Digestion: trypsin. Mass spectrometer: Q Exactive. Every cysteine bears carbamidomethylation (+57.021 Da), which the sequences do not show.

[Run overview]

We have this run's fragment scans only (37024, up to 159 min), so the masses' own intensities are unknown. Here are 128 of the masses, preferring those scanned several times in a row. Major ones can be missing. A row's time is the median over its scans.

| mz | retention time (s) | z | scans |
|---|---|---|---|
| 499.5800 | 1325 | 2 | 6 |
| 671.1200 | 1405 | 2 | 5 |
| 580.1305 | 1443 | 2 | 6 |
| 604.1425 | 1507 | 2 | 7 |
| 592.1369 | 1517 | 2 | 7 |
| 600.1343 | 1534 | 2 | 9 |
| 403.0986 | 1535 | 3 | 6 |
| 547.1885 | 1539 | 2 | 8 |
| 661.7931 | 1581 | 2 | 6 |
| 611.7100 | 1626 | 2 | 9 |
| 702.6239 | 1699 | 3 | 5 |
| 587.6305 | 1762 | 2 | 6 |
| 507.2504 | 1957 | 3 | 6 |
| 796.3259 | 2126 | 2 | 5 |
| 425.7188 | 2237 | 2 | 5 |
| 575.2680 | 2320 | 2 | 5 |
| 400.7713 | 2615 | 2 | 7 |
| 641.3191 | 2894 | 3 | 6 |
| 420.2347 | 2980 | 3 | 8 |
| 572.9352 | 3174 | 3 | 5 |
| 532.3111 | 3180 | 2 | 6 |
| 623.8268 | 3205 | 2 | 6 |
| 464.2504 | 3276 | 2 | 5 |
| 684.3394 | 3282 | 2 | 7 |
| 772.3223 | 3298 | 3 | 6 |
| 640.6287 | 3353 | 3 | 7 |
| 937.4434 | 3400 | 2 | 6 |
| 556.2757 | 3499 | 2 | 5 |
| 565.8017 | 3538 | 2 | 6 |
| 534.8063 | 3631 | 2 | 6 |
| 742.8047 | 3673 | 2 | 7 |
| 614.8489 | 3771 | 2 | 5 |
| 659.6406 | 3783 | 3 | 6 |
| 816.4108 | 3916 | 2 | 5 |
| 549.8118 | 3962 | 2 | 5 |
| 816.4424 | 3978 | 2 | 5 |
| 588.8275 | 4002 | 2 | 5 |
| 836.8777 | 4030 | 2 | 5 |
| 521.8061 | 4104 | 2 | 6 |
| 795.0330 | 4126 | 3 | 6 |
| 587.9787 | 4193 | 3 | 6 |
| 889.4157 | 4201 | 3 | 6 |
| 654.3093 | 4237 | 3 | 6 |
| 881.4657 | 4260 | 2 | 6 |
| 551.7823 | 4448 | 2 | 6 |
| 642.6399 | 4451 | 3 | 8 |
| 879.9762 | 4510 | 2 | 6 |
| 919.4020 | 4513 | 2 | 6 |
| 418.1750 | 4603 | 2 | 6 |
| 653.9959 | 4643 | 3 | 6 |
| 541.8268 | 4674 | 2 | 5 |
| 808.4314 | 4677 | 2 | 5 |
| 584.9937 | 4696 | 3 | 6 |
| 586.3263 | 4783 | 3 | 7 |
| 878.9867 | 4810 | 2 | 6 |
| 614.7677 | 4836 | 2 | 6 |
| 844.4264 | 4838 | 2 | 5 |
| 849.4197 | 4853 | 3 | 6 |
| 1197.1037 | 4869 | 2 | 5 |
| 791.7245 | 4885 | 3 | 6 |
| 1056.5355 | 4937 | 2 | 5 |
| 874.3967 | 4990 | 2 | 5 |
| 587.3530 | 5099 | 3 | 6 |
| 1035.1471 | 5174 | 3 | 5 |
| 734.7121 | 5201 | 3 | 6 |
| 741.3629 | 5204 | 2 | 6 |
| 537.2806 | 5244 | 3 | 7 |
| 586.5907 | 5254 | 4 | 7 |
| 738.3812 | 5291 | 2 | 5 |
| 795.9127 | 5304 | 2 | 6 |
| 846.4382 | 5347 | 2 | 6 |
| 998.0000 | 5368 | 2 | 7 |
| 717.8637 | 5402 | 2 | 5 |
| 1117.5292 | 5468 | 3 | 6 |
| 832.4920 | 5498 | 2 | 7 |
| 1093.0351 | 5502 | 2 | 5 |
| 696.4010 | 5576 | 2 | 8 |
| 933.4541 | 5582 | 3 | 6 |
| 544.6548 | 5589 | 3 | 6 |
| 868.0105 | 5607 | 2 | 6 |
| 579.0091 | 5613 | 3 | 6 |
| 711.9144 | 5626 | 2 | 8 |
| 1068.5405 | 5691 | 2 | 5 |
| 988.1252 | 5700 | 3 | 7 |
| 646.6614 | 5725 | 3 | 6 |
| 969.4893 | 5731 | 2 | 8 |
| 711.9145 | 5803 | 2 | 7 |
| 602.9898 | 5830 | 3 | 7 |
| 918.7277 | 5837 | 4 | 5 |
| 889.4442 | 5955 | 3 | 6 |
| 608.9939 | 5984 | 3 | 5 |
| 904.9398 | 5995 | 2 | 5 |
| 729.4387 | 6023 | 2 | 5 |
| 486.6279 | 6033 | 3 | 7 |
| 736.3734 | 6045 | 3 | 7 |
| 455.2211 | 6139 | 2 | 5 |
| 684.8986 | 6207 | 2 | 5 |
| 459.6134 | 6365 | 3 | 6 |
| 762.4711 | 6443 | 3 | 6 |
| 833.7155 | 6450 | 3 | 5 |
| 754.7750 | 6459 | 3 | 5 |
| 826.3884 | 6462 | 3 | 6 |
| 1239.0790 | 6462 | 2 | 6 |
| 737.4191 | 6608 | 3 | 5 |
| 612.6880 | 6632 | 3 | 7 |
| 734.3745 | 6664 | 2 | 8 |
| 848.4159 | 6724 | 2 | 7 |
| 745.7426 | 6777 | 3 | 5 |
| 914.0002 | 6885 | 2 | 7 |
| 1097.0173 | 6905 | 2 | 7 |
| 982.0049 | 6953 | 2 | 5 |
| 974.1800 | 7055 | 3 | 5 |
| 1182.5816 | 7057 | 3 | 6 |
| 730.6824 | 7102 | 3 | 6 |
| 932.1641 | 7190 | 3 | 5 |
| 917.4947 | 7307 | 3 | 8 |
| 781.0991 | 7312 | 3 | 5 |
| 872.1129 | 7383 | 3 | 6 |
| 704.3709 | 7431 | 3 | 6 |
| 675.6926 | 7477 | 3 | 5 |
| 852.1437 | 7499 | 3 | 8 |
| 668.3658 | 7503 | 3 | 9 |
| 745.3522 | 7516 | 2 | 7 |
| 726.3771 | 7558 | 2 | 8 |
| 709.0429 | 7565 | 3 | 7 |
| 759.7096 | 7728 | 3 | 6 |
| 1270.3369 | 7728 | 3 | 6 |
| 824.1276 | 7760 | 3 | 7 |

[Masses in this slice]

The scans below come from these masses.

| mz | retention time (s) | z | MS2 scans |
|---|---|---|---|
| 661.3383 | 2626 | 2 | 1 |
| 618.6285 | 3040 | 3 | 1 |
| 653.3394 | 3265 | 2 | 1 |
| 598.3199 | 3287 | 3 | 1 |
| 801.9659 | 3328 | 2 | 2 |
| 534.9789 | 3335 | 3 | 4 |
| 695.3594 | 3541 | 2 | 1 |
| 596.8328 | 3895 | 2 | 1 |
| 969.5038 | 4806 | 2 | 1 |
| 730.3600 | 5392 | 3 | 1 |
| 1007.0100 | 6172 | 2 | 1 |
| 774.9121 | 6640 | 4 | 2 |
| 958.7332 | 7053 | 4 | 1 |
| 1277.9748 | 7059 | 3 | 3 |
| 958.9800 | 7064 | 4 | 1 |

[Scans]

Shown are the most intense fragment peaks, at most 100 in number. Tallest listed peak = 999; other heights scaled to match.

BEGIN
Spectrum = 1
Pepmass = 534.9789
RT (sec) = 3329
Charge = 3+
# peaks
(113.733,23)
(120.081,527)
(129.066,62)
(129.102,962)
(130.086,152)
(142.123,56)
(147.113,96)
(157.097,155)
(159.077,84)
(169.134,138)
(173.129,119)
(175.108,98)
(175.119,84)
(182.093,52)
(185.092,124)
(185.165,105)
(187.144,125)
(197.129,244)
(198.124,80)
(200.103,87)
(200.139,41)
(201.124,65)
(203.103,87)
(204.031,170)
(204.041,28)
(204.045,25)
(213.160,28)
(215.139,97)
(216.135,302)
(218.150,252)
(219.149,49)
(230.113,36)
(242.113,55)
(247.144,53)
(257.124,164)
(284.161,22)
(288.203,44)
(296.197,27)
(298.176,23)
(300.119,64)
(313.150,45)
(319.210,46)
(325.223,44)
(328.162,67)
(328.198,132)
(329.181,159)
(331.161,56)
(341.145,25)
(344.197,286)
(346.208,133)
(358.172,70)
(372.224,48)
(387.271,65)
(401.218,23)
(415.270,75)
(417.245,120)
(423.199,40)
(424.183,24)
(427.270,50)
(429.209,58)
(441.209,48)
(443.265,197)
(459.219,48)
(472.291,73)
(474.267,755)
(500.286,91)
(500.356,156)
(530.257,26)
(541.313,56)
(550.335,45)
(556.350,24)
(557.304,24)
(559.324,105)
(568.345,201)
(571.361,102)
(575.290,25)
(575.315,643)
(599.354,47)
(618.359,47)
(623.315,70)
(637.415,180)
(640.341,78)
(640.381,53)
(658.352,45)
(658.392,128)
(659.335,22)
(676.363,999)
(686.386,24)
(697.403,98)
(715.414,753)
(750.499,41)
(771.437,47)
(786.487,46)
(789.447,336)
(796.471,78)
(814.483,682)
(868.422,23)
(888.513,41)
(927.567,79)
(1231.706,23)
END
Ranking:
1. GVSKPVFVITTGAQAK (secure)
Peak annotations: 120.081 -> imm(F), 129.066 -> int(GA), 129.102 -> a2, 130.086 -> y1-NH3, 147.113 -> y1, 157.097 -> b2, 159.077 -> int(TG), 169.134 -> int(PV-CO), 175.108 -> int(TT-CO), 185.092 -> int(TT-H2O), 185.165 -> int(VI-CO), 187.144 -> int(IT-CO), 197.129 -> int(PV), 200.103 -> int(AQ), 200.139 -> y2-H2O, 201.124 -> y2-NH3, 203.103 -> int(TT), 213.160 -> int(VI), 215.139 -> int(IT), 216.135 -> a3, 218.150 -> y2, 219.149 -> int(VF-CO), 230.113 -> int(TGA), 247.144 -> int(VF), 257.124 -> int(GAQ), 325.223 -> int(KPV), 328.162 -> int(GAQA), 328.198 -> y3-H2O, 329.181 -> y3-NH3, 331.161 -> int(TTGA), 344.197 -> int(PVF), 346.208 -> y3, 358.172 -> int(TGAQ), 372.224 -> b4, 417.245 -> y4, 443.265 -> int(PVFV), 472.291 -> int(KPVF), 474.267 -> y5, 550.335 -> b6-H2O, 556.350 -> int(PVFVI), 557.304 -> y6-H2O, 568.345 -> b6, 575.315 -> y6, 658.352 -> y7-H2O, 659.335 -> y7-NH3, 676.363 -> y7, 697.403 -> b7-H2O, 715.414 -> b7, 771.437 -> y8-H2O, 786.487 -> a8, 789.447 -> y8, 796.471 -> b8-H2O, 814.483 -> b8, 888.513 -> y9, 927.567 -> b9, 1231.706 -> y12

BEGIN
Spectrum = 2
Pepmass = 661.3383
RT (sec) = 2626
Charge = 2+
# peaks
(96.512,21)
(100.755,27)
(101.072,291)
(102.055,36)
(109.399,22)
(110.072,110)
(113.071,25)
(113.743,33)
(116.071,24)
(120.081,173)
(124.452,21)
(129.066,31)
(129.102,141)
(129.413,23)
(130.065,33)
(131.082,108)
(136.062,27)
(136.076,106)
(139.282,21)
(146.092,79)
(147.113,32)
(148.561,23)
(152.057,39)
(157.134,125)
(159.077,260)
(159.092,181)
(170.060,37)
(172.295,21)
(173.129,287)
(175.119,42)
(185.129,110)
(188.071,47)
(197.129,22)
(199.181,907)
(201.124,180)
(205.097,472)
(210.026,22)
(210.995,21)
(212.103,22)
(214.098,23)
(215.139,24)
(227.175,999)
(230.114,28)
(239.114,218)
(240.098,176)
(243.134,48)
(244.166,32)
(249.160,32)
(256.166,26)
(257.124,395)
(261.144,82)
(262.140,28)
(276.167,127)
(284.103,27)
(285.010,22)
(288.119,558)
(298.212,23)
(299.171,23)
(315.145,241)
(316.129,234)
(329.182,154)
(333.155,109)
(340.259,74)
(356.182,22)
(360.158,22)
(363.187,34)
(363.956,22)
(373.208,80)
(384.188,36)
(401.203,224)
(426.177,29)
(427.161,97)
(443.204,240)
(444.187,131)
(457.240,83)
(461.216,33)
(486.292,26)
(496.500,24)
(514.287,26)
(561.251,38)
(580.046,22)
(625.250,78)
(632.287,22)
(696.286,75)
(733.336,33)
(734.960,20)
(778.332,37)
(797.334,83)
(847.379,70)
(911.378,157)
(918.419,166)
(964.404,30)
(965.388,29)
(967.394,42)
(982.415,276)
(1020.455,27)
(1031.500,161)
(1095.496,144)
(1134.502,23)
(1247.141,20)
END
Ranking:
1. ILIANTAM(+15.99)DTDK (secure)
Peak annotations: 129.102 -> y1-H2O, 147.113 -> y1, 199.181 -> a2, 227.175 -> b2, 262.140 -> y2, 298.212 -> int(LIA), 299.171 -> int(IAN), 340.259 -> b3, 363.187 -> y3, 561.251 -> y5-CH4SO, 625.250 -> y5, 632.287 -> y6-CH4SO, 696.286 -> y6, 733.336 -> y7-CH4SO, 797.334 -> y7, 847.379 -> y8-CH4SO, 911.378 -> y8, 918.419 -> y9-CH4SO, 964.404 -> y9-H2O, 965.388 -> y9-NH3, 982.415 -> y9, 1031.500 -> y10-CH4SO, 1095.496 -> y10

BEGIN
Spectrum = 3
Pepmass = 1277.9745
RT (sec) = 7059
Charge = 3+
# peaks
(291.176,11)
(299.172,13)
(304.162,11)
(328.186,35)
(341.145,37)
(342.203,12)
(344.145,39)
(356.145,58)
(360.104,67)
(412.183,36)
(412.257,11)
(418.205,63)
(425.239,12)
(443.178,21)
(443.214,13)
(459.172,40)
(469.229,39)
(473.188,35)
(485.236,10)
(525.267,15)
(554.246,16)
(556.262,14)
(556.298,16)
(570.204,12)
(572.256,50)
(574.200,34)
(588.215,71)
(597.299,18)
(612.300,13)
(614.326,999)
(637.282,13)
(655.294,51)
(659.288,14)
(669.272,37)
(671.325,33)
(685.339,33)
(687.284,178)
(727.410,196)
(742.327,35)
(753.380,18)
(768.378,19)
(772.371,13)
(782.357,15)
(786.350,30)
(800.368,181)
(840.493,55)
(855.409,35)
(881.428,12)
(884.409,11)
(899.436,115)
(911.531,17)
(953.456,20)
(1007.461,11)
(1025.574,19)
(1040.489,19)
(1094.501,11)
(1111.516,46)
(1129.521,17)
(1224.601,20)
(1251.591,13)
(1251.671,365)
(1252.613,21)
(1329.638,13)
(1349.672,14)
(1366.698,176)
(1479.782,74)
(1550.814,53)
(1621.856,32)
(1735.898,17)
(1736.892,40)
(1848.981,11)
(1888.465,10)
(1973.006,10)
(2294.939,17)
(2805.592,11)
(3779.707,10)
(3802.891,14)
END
Ranking:
1. DIDEDVLVETLSPEEIADLNAAIDPENALLPVNER (secure)
Peak annotations: 299.172 -> int(LNA), 304.162 -> y2, 328.186 -> int(DVL), 341.145 -> int(PEN), 342.203 -> int(LVE), 344.145 -> b3, 356.145 -> int(PEE), 360.104 -> int(DED), 412.183 -> int(PENA), 412.257 -> int(NALL), 418.205 -> y3, 443.178 -> int(SPEE), 443.214 -> int(EEIA), 459.172 -> int(DEDV), 469.229 -> int(PEEI), 473.188 -> b4, 525.267 -> int(PENAL), 570.204 -> b5-H2O, 588.215 -> b5, 597.299 -> y5-NH3, 614.326 -> y5, 655.294 -> int(PEEIAD), 659.288 -> a6, 669.272 -> b6-H2O, 687.284 -> b6, 727.410 -> y6, 772.371 -> a7, 782.357 -> b7-H2O, 800.368 -> b7, 840.493 -> y7, 881.428 -> b8-H2O, 899.436 -> b8, 911.531 -> y8, 1025.574 -> y9, 1111.516 -> b10-H2O, 1129.521 -> b10, 1224.601 -> b11-H2O, 1251.671 -> y11, 1329.638 -> b12, 1349.672 -> y12-NH3, 1366.698 -> y12, 1479.782 -> y13, 1550.814 -> y14, 1621.856 -> y15, 1735.898 -> y16, 1848.981 -> y17

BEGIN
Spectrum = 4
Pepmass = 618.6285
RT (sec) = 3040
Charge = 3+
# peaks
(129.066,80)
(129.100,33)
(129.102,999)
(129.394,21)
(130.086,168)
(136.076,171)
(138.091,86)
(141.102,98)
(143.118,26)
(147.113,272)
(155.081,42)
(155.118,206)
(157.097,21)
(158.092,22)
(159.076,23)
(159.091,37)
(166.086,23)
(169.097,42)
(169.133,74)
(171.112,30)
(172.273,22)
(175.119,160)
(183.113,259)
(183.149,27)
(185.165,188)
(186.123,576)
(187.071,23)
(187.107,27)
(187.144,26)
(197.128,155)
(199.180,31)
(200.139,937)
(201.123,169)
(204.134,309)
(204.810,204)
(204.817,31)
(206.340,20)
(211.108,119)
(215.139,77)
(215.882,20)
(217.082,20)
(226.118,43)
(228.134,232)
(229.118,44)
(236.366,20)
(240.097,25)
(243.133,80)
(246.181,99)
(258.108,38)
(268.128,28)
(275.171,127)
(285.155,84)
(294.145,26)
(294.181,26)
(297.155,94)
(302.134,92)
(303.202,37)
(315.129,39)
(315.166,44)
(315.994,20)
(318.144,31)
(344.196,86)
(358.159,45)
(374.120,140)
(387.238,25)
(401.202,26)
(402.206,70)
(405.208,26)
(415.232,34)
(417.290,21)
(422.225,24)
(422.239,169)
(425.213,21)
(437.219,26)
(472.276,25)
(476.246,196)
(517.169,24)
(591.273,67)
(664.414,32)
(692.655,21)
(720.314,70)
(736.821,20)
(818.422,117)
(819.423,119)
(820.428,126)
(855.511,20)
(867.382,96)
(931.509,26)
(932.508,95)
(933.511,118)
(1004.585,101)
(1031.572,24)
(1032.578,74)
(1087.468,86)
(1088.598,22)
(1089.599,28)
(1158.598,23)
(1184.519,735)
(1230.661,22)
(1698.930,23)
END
Ranking:
1. NLGAEGKPGYFEDATER (secure)
Peak annotations: 136.076 -> imm(Y), 158.092 -> y1-NH3, 175.119 -> y1, 200.139 -> a2, 211.108 -> b2-NH3, 228.134 -> b2, 240.097 -> int(GAE-H2O), 258.108 -> int(GAE), 268.128 -> b3-NH3, 285.155 -> b3, 297.155 -> int(EGK-H2O), 302.134 -> int(ATE), 315.129 -> int(GAEG), 315.166 -> int(EGK), 318.144 -> int(PGY), 405.208 -> y3, 476.246 -> y4, 591.273 -> y5, 720.314 -> y6, 867.382 -> y7, 1087.468 -> y9, 1184.519 -> y10

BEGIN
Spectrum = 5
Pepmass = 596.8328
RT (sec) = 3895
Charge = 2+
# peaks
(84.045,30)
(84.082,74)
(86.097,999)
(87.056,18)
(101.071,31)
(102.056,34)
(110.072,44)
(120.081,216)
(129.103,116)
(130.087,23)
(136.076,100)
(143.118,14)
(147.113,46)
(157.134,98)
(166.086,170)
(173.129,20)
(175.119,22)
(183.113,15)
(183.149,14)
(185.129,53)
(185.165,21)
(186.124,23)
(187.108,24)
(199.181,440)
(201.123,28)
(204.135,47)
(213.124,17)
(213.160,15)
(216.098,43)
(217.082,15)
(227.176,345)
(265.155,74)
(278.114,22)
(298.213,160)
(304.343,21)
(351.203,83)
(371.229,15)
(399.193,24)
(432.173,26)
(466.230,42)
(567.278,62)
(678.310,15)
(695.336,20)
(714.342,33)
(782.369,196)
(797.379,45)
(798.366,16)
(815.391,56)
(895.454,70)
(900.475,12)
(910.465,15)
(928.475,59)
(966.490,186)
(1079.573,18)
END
Ranking:
1. LLAISQTDFGK (secure)
Peak annotations: 84.045 -> imm(Q-NH3), 84.082 -> imm(K-NH3), 86.097 -> imm(L/I), 101.071 -> imm(Q), 120.081 -> imm(F), 129.103 -> y1-H2O, 130.087 -> y1-NH3, 147.113 -> y1, 157.134 -> int(LA-CO), 173.129 -> int(IS-CO), 183.113 -> int(IS-H2O), 185.129 -> int(LA), 186.124 -> y2-H2O, 187.108 -> y2-NH3, 199.181 -> a2, 201.123 -> int(IS), 204.135 -> y2, 216.098 -> int(SQ), 217.082 -> int(TD), 227.176 -> b2, 298.213 -> b3, 351.203 -> y3, 432.173 -> int(SQTD), 466.230 -> y4, 567.278 -> y5, 678.310 -> y6-NH3, 695.336 -> y6, 782.369 -> y7, 895.454 -> y8, 966.490 -> y9, 1079.573 -> y10

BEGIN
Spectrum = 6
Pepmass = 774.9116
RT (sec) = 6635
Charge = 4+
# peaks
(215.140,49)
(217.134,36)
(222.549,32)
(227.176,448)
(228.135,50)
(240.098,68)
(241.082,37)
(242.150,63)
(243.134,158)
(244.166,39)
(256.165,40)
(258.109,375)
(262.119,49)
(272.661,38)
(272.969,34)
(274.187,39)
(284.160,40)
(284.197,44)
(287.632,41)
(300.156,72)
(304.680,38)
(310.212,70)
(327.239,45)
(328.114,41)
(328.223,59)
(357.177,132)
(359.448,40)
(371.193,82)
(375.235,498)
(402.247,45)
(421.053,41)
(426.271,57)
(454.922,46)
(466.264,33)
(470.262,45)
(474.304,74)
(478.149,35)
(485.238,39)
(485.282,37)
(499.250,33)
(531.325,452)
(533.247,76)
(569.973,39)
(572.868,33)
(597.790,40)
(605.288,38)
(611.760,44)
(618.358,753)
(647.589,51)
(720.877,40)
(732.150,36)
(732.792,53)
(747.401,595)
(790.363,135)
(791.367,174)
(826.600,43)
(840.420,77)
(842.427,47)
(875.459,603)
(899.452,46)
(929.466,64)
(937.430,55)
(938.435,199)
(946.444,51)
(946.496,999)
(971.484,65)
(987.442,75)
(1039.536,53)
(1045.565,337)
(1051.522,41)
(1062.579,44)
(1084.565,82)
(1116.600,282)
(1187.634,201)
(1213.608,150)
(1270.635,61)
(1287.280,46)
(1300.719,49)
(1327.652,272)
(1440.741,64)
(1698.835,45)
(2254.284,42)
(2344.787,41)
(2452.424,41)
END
Ranking:
1. ILTVEDHYLEGGLGEAVLAAVAQESGVTVR (secure)
Peak annotations: 215.140 -> int(LT), 227.176 -> b2, 228.135 -> int(GGL), 240.098 -> int(QE-H2O), 242.150 -> int(AAV), 243.134 -> int(LE), 256.165 -> int(LAA), 258.109 -> int(QE), 274.187 -> y2, 284.197 -> int(AVL), 300.156 -> int(LEG), 310.212 -> b3-H2O, 328.223 -> b3, 357.177 -> int(LEGG), 371.193 -> int(LGEA), 375.235 -> y3, 474.304 -> y4, 531.325 -> y5, 618.358 -> y6, 720.877 -> b13^2+, 747.401 -> y7, 840.420 -> b16-H2O^2+, 875.459 -> y8, 929.466 -> y9-NH3, 946.496 -> y9, 971.484 -> b8, 1045.565 -> y10, 1084.565 -> b9, 1116.600 -> y11, 1187.634 -> y12, 1213.608 -> b10, 1270.635 -> b11, 1300.719 -> y13, 1327.652 -> b12, 1440.741 -> b13

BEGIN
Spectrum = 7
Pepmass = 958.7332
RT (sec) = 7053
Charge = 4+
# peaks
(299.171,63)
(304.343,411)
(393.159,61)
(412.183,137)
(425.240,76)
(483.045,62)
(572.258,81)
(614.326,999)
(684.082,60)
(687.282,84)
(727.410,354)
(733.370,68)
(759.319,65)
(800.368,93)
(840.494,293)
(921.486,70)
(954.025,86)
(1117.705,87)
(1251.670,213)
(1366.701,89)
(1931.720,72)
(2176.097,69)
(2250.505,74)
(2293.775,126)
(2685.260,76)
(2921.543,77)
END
The same neutral mass as scan 3, in a different charge state and at about the same time. Shared peaks include scan 3's b6, b7, y5, y6, y7, y11 and y12.
Ranking:
1. DIDEDVLVETLSPEEIADLNAAIDPENALLPVNER (uncertain)
Peak annotations: 299.171 -> int(LNA), 412.183 -> int(PENA), 614.326 -> y5, 687.282 -> b6, 727.410 -> y6, 800.368 -> b7, 840.494 -> y7, 1251.670 -> y11, 1366.701 -> y12

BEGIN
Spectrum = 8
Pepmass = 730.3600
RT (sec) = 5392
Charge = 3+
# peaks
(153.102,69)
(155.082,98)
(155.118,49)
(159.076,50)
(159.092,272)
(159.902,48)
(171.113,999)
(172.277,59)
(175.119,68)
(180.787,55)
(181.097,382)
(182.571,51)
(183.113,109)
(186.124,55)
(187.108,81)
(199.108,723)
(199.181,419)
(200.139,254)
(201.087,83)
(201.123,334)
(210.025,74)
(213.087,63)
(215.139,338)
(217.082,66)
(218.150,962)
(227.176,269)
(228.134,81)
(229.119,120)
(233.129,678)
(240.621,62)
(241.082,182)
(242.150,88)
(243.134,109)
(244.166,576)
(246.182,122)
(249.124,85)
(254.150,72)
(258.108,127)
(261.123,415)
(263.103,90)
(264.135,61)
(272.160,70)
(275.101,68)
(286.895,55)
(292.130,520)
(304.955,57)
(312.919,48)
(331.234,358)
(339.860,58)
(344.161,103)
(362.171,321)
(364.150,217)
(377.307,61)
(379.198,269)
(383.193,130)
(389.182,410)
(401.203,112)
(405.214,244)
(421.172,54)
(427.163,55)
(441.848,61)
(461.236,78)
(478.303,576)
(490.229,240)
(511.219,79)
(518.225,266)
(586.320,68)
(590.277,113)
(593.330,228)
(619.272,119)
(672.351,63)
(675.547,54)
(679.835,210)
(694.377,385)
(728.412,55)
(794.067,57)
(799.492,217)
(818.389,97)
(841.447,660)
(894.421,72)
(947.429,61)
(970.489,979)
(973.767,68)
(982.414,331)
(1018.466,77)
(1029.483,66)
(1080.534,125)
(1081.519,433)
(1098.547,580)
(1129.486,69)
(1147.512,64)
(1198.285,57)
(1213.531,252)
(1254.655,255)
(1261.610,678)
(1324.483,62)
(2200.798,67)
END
Ranking: unidentified

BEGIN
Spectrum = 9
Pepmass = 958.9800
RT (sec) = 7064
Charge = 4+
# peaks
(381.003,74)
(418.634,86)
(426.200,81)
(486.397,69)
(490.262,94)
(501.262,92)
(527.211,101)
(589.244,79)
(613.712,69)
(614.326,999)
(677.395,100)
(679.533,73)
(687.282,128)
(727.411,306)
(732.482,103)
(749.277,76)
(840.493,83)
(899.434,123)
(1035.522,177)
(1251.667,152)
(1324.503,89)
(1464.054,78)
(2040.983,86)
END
Ranking:
1. DIDEDVLVETLSPEEIADLN(+0.98)AAIDPENALLPVNER (outside chance)
2. DIDEDVLVETLSPEEIADLNAAIDPENALLPVNER selected as M+1 (outside chance)
Peak annotations, taking the likeliest candidate: 614.326 -> y5, 687.282 -> b6, 727.411 -> y6, 840.493 -> y7, 899.434 -> b8, 1251.667 -> y11

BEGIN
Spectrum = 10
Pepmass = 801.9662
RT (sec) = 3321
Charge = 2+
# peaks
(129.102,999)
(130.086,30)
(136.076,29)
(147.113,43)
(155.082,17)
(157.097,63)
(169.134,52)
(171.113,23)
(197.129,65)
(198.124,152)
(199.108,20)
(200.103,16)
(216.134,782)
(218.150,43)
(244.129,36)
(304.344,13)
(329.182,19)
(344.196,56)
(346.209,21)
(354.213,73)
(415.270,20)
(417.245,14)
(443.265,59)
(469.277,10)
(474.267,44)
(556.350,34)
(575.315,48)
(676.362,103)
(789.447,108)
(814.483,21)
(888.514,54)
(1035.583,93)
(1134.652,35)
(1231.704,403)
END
The same neutral mass as scan 1, at another charge and at about the same time. Recurring here: scan 1's y3, y4, y5, y6, y7, y8, y9 and y12.
Ranking:
1. GVSKPVFVITTGAQAK (secure)
Peak annotations: 129.102 -> a2, 130.086 -> y1-NH3, 147.113 -> y1, 157.097 -> b2, 169.134 -> int(PV-CO), 197.129 -> int(PV), 200.103 -> int(AQ), 216.134 -> a3, 218.150 -> y2, 244.129 -> b3, 329.182 -> y3-NH3, 344.196 -> int(PVF), 346.209 -> y3, 354.213 -> b4-H2O, 417.245 -> y4, 443.265 -> int(PVFV), 469.277 -> b5, 474.267 -> y5, 556.350 -> int(PVFVI), 575.315 -> y6, 676.362 -> y7, 789.447 -> y8, 814.483 -> b8, 888.514 -> y9, 1035.583 -> y10, 1134.652 -> y11, 1231.704 -> y12

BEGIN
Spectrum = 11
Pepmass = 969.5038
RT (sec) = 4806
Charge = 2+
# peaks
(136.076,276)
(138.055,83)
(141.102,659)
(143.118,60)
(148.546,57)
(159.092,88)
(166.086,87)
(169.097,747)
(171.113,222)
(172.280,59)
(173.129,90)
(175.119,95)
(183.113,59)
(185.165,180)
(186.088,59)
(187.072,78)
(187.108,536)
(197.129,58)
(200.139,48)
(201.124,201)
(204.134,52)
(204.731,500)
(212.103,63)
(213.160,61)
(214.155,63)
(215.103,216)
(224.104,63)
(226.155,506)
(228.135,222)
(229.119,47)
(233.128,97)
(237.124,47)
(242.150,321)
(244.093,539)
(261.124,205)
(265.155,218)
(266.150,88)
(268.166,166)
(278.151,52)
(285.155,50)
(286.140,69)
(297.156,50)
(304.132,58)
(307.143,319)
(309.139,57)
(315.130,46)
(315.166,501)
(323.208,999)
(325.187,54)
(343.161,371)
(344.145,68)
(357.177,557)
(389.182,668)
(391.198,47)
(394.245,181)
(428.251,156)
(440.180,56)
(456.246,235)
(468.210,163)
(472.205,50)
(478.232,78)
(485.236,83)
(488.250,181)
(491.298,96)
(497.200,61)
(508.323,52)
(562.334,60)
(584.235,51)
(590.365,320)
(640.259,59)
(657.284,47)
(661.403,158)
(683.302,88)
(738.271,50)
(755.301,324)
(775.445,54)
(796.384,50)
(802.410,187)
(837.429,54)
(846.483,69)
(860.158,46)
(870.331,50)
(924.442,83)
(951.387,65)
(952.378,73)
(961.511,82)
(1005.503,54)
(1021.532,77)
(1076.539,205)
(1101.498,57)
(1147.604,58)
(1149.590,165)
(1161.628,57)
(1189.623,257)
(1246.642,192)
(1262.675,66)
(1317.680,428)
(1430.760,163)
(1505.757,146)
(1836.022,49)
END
Ranking:
1. APPKPAVGQDDLQLGADVF (secure)
Peak annotations: 141.102 -> a2, 166.086 -> y1, 169.097 -> b2, 228.135 -> int(AVG), 242.150 -> int(LGA), 244.093 -> int(GAD), 265.155 -> y2, 266.150 -> b3, 268.166 -> int(PAV), 285.155 -> int(VGQ), 286.140 -> int(ADV), 323.208 -> int(PPK), 325.187 -> int(PAVG), 343.161 -> int(GADV), 344.145 -> int(DDL), 357.177 -> int(DLQ), 394.245 -> b4, 472.205 -> int(QDDL), 491.298 -> b5, 562.334 -> b6, 590.365 -> int(PPKPAV), 661.403 -> b7, 837.429 -> b17^2+, 846.483 -> b9, 961.511 -> b10, 1076.539 -> b11, 1161.628 -> a12, 1189.623 -> b12, 1317.680 -> b13, 1430.760 -> b14

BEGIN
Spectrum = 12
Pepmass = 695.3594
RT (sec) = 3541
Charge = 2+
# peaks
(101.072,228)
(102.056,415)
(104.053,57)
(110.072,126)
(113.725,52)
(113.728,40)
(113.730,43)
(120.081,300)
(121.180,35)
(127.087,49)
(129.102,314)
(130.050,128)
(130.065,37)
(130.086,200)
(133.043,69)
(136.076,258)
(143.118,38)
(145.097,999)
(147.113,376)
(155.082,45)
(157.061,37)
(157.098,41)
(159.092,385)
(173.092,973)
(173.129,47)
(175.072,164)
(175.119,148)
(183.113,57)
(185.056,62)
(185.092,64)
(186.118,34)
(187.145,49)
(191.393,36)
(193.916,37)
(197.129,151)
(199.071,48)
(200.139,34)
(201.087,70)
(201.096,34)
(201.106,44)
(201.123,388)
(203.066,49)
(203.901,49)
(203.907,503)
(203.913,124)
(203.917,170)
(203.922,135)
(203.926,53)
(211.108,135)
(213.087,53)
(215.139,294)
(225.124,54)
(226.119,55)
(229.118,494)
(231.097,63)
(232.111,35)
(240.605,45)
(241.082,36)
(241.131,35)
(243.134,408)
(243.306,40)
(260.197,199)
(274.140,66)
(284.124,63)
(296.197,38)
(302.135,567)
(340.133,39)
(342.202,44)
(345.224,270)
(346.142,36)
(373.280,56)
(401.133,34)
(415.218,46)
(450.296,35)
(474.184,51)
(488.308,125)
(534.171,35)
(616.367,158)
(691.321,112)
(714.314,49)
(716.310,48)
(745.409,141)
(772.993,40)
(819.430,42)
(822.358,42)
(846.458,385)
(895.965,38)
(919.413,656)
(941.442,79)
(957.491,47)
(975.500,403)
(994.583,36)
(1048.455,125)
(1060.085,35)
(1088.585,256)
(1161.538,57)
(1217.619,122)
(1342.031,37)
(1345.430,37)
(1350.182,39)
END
Ranking:
1. TAELETEQDILK (secure)
Peak annotations: 101.072 -> imm(Q), 102.056 -> imm(E), 129.102 -> y1-H2O, 130.086 -> y1-NH3, 145.097 -> a2, 147.113 -> y1, 155.082 -> b2-H2O, 173.092 -> b2, 260.197 -> y2, 274.140 -> a3, 284.124 -> b3-H2O, 302.135 -> b3, 373.280 -> y3, 415.218 -> b4, 474.184 -> int(TEQD), 488.308 -> y4, 616.367 -> y5, 745.409 -> y6, 846.458 -> y7, 957.491 -> y8-H2O, 975.500 -> y8, 1088.585 -> y9, 1217.619 -> y10
Likely co-fragmented peptide: EVIEPMACDGLR (2+), giving 175.119 -> y1, 229.118 -> b2, 342.202 -> b3, 345.224 -> y3, 691.321 -> y6, 822.358 -> y7, 919.413 -> y8, 1048.455 -> y9, 1161.538 -> y10

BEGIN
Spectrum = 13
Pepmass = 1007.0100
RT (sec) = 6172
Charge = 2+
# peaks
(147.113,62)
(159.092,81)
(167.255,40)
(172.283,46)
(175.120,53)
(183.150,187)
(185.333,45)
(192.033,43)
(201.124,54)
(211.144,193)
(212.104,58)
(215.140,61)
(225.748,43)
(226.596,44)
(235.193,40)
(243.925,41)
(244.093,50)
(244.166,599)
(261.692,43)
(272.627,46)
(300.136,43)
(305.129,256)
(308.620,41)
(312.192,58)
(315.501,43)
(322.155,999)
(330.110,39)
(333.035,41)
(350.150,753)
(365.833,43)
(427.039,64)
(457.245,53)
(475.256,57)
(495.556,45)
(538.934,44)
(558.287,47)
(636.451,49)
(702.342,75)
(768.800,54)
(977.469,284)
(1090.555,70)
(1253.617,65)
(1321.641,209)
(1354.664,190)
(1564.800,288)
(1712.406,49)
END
Ranking:
1. WYVPLTYIFQGSAQDPK (secure)
Peak annotations: 147.113 -> y1, 159.092 -> imm(W), 183.150 -> int(PL-CO), 211.144 -> int(PL), 215.140 -> int(LT), 244.093 -> int(QD), 244.166 -> y2, 312.192 -> int(PLT), 322.155 -> a2, 350.150 -> b2, 475.256 -> int(PLTY), 558.287 -> y5, 702.342 -> y7, 977.469 -> y9, 1090.555 -> y10, 1253.617 -> y11, 1354.664 -> y12, 1564.800 -> y14

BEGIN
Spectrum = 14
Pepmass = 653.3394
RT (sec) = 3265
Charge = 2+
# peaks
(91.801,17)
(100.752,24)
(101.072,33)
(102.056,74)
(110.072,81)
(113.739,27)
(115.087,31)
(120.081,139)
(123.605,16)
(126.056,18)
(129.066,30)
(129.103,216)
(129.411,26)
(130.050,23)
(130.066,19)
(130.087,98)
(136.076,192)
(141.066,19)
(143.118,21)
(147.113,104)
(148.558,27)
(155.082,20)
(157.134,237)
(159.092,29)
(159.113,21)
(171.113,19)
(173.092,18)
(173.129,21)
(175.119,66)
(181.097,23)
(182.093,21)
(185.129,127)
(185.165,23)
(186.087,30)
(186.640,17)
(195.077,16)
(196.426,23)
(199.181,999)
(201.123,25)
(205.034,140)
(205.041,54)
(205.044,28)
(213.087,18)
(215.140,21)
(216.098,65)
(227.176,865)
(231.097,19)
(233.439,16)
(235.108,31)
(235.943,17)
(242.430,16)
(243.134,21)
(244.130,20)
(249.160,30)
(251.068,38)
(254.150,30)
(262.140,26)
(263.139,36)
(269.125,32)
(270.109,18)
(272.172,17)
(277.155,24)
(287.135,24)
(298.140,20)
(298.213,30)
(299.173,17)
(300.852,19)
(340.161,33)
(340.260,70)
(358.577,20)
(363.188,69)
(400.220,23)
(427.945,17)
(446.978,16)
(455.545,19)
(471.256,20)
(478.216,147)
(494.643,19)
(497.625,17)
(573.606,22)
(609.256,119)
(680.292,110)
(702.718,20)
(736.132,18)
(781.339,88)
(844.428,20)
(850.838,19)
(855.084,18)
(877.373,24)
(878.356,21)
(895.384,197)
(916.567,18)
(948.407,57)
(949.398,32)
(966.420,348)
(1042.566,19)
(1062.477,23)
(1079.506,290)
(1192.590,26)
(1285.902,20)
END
Compared with scan 2, the neutral mass is about 16.00 Da lighter. Recurring here: that scan's b2, b3, y1, y2 and y3. Shifted by that mass: scan 2's y5 to 609.256, y6 to 680.292, y7 to 781.339, y8 to 895.384, y9 to 966.420.
Ranking:
1. ILIANTAMDTDK (secure)
Peak annotations: 129.103 -> y1-H2O, 130.087 -> y1-NH3, 147.113 -> y1, 155.082 -> int(TA-H2O), 157.134 -> int(IA-CO), 173.092 -> int(TA), 185.129 -> int(IA), 186.087 -> int(AN), 199.181 -> a2, 216.098 -> int(NT), 227.176 -> b2, 244.130 -> y2-H2O, 262.140 -> y2, 269.125 -> int(ANT-H2O), 287.135 -> int(ANT), 298.213 -> int(LIA), 299.173 -> int(IAN), 340.260 -> b3, 363.188 -> y3, 400.220 -> int(IANT), 478.216 -> y4, 609.256 -> y5, 680.292 -> y6, 781.339 -> y7, 877.373 -> y8-H2O, 878.356 -> y8-NH3, 895.384 -> y8, 948.407 -> y9-H2O, 949.398 -> y9-NH3, 966.420 -> y9, 1062.477 -> y10-NH3, 1079.506 -> y10, 1192.590 -> y11

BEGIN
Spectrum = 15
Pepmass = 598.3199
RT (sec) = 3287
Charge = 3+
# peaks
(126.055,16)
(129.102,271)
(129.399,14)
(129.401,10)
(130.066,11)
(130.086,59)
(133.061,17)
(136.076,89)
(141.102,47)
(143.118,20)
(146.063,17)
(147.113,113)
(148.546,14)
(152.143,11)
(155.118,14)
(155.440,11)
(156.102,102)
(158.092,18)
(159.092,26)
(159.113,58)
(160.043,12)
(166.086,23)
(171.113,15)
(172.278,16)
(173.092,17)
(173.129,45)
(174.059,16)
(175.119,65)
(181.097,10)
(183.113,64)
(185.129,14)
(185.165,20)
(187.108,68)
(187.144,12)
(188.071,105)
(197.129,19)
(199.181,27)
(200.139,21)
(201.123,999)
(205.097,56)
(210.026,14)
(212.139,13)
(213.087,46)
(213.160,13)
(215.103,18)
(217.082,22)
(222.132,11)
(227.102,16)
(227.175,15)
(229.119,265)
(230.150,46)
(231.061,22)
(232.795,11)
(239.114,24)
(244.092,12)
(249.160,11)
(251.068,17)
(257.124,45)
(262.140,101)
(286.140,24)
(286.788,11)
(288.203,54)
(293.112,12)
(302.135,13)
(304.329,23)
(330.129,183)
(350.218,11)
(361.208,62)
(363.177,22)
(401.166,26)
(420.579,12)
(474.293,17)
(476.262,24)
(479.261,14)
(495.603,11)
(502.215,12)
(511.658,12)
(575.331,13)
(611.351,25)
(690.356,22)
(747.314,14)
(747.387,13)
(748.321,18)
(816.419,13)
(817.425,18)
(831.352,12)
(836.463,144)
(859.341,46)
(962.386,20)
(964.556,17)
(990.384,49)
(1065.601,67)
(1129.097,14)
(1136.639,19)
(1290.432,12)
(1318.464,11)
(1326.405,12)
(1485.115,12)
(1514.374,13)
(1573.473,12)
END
Ranking:
1. DIVDDVATKPQHIVDK (secure)
Peak annotations: 129.102 -> y1-H2O, 130.086 -> y1-NH3, 143.118 -> int(VA-CO), 147.113 -> y1, 171.113 -> int(VA), 173.092 -> int(AT), 185.165 -> int(IV-CO), 187.108 -> int(VD-CO), 201.123 -> a2, 212.139 -> int(TK-H2O), 213.160 -> int(IV), 215.103 -> int(VD), 229.119 -> b2, 230.150 -> int(TK), 231.061 -> int(DD), 262.140 -> y2, 286.140 -> int(DVA), 330.129 -> int(VDD), 350.218 -> int(HIV), 361.208 -> y3, 363.177 -> int(PQH), 401.166 -> int(DDVA), 474.293 -> y4, 476.262 -> int(PQHI), 575.331 -> int(PQHIV), 611.351 -> y5, 690.356 -> int(PQHIVD), 836.463 -> y7, 964.556 -> y8, 1065.601 -> y9, 1136.639 -> y10

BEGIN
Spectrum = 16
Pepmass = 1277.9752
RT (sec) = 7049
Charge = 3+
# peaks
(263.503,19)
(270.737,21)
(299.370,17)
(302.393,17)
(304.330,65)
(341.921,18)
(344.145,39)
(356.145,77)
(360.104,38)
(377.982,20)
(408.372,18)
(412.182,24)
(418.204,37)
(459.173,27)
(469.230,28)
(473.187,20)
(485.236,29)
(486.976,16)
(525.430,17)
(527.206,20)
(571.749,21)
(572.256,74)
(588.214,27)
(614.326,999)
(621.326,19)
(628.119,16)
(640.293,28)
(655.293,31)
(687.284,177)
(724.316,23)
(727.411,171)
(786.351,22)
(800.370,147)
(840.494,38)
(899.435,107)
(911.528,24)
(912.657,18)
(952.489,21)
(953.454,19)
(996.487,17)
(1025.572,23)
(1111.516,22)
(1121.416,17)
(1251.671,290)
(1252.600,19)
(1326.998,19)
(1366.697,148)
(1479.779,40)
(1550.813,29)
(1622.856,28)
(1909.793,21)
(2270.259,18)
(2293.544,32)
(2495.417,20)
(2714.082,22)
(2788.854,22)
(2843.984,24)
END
The same precursor as scan 3 and at about the same time. Recurring here: scan 3's y6, y7, y8, y9, y11, y12, y13 and y14.
Ranking:
1. DIDEDVLVETLSPEEIADLNAAIDPENALLPVNER (probable)
Peak annotations: 344.145 -> b3, 356.145 -> int(PEE), 360.104 -> int(DED), 412.182 -> int(PENA), 418.204 -> y3, 459.173 -> int(DEDV), 469.230 -> int(PEEI), 473.187 -> b4, 588.214 -> b5, 614.326 -> y5, 655.293 -> int(PEEIAD), 687.284 -> b6, 727.411 -> y6, 800.370 -> b7, 840.494 -> y7, 899.435 -> b8, 911.528 -> y8, 1025.572 -> y9, 1111.516 -> b10-H2O, 1251.671 -> y11, 1366.697 -> y12, 1479.779 -> y13, 1550.813 -> y14, 1622.856 -> y30^2+

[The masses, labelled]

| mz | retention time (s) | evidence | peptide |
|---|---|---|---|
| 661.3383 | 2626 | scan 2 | ILIANTAM(+15.99)DTDK |
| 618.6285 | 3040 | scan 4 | NLGAEGKPGYFEDATER |
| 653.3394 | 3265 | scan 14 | ILIANTAMDTDK |
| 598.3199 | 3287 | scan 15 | DIVDDVATKPQHIVDK |
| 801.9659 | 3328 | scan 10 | GVSKPVFVITTGAQAK |
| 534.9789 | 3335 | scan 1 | GVSKPVFVITTGAQAK |
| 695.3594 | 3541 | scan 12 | TAELETEQDILK |
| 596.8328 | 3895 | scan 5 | LLAISQTDFGK |
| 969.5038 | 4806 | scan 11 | APPKPAVGQDDLQLGADVF |
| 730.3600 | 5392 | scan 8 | not assigned |
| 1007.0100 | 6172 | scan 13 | WYVPLTYIFQGSAQDPK |
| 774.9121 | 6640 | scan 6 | ILTVEDHYLEGGLGEAVLAAVAQESGVTVR |
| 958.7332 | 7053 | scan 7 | DIDEDVLVETLSPEEIADLNAAIDPENALLPVNER (uncertain) |
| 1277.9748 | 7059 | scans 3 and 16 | DIDEDVLVETLSPEEIADLNAAIDPENALLPVNER |
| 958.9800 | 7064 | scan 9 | DIDEDVLVETLSPEEIADLN(+0.98)AAIDPENALLPVNER (only a guess) |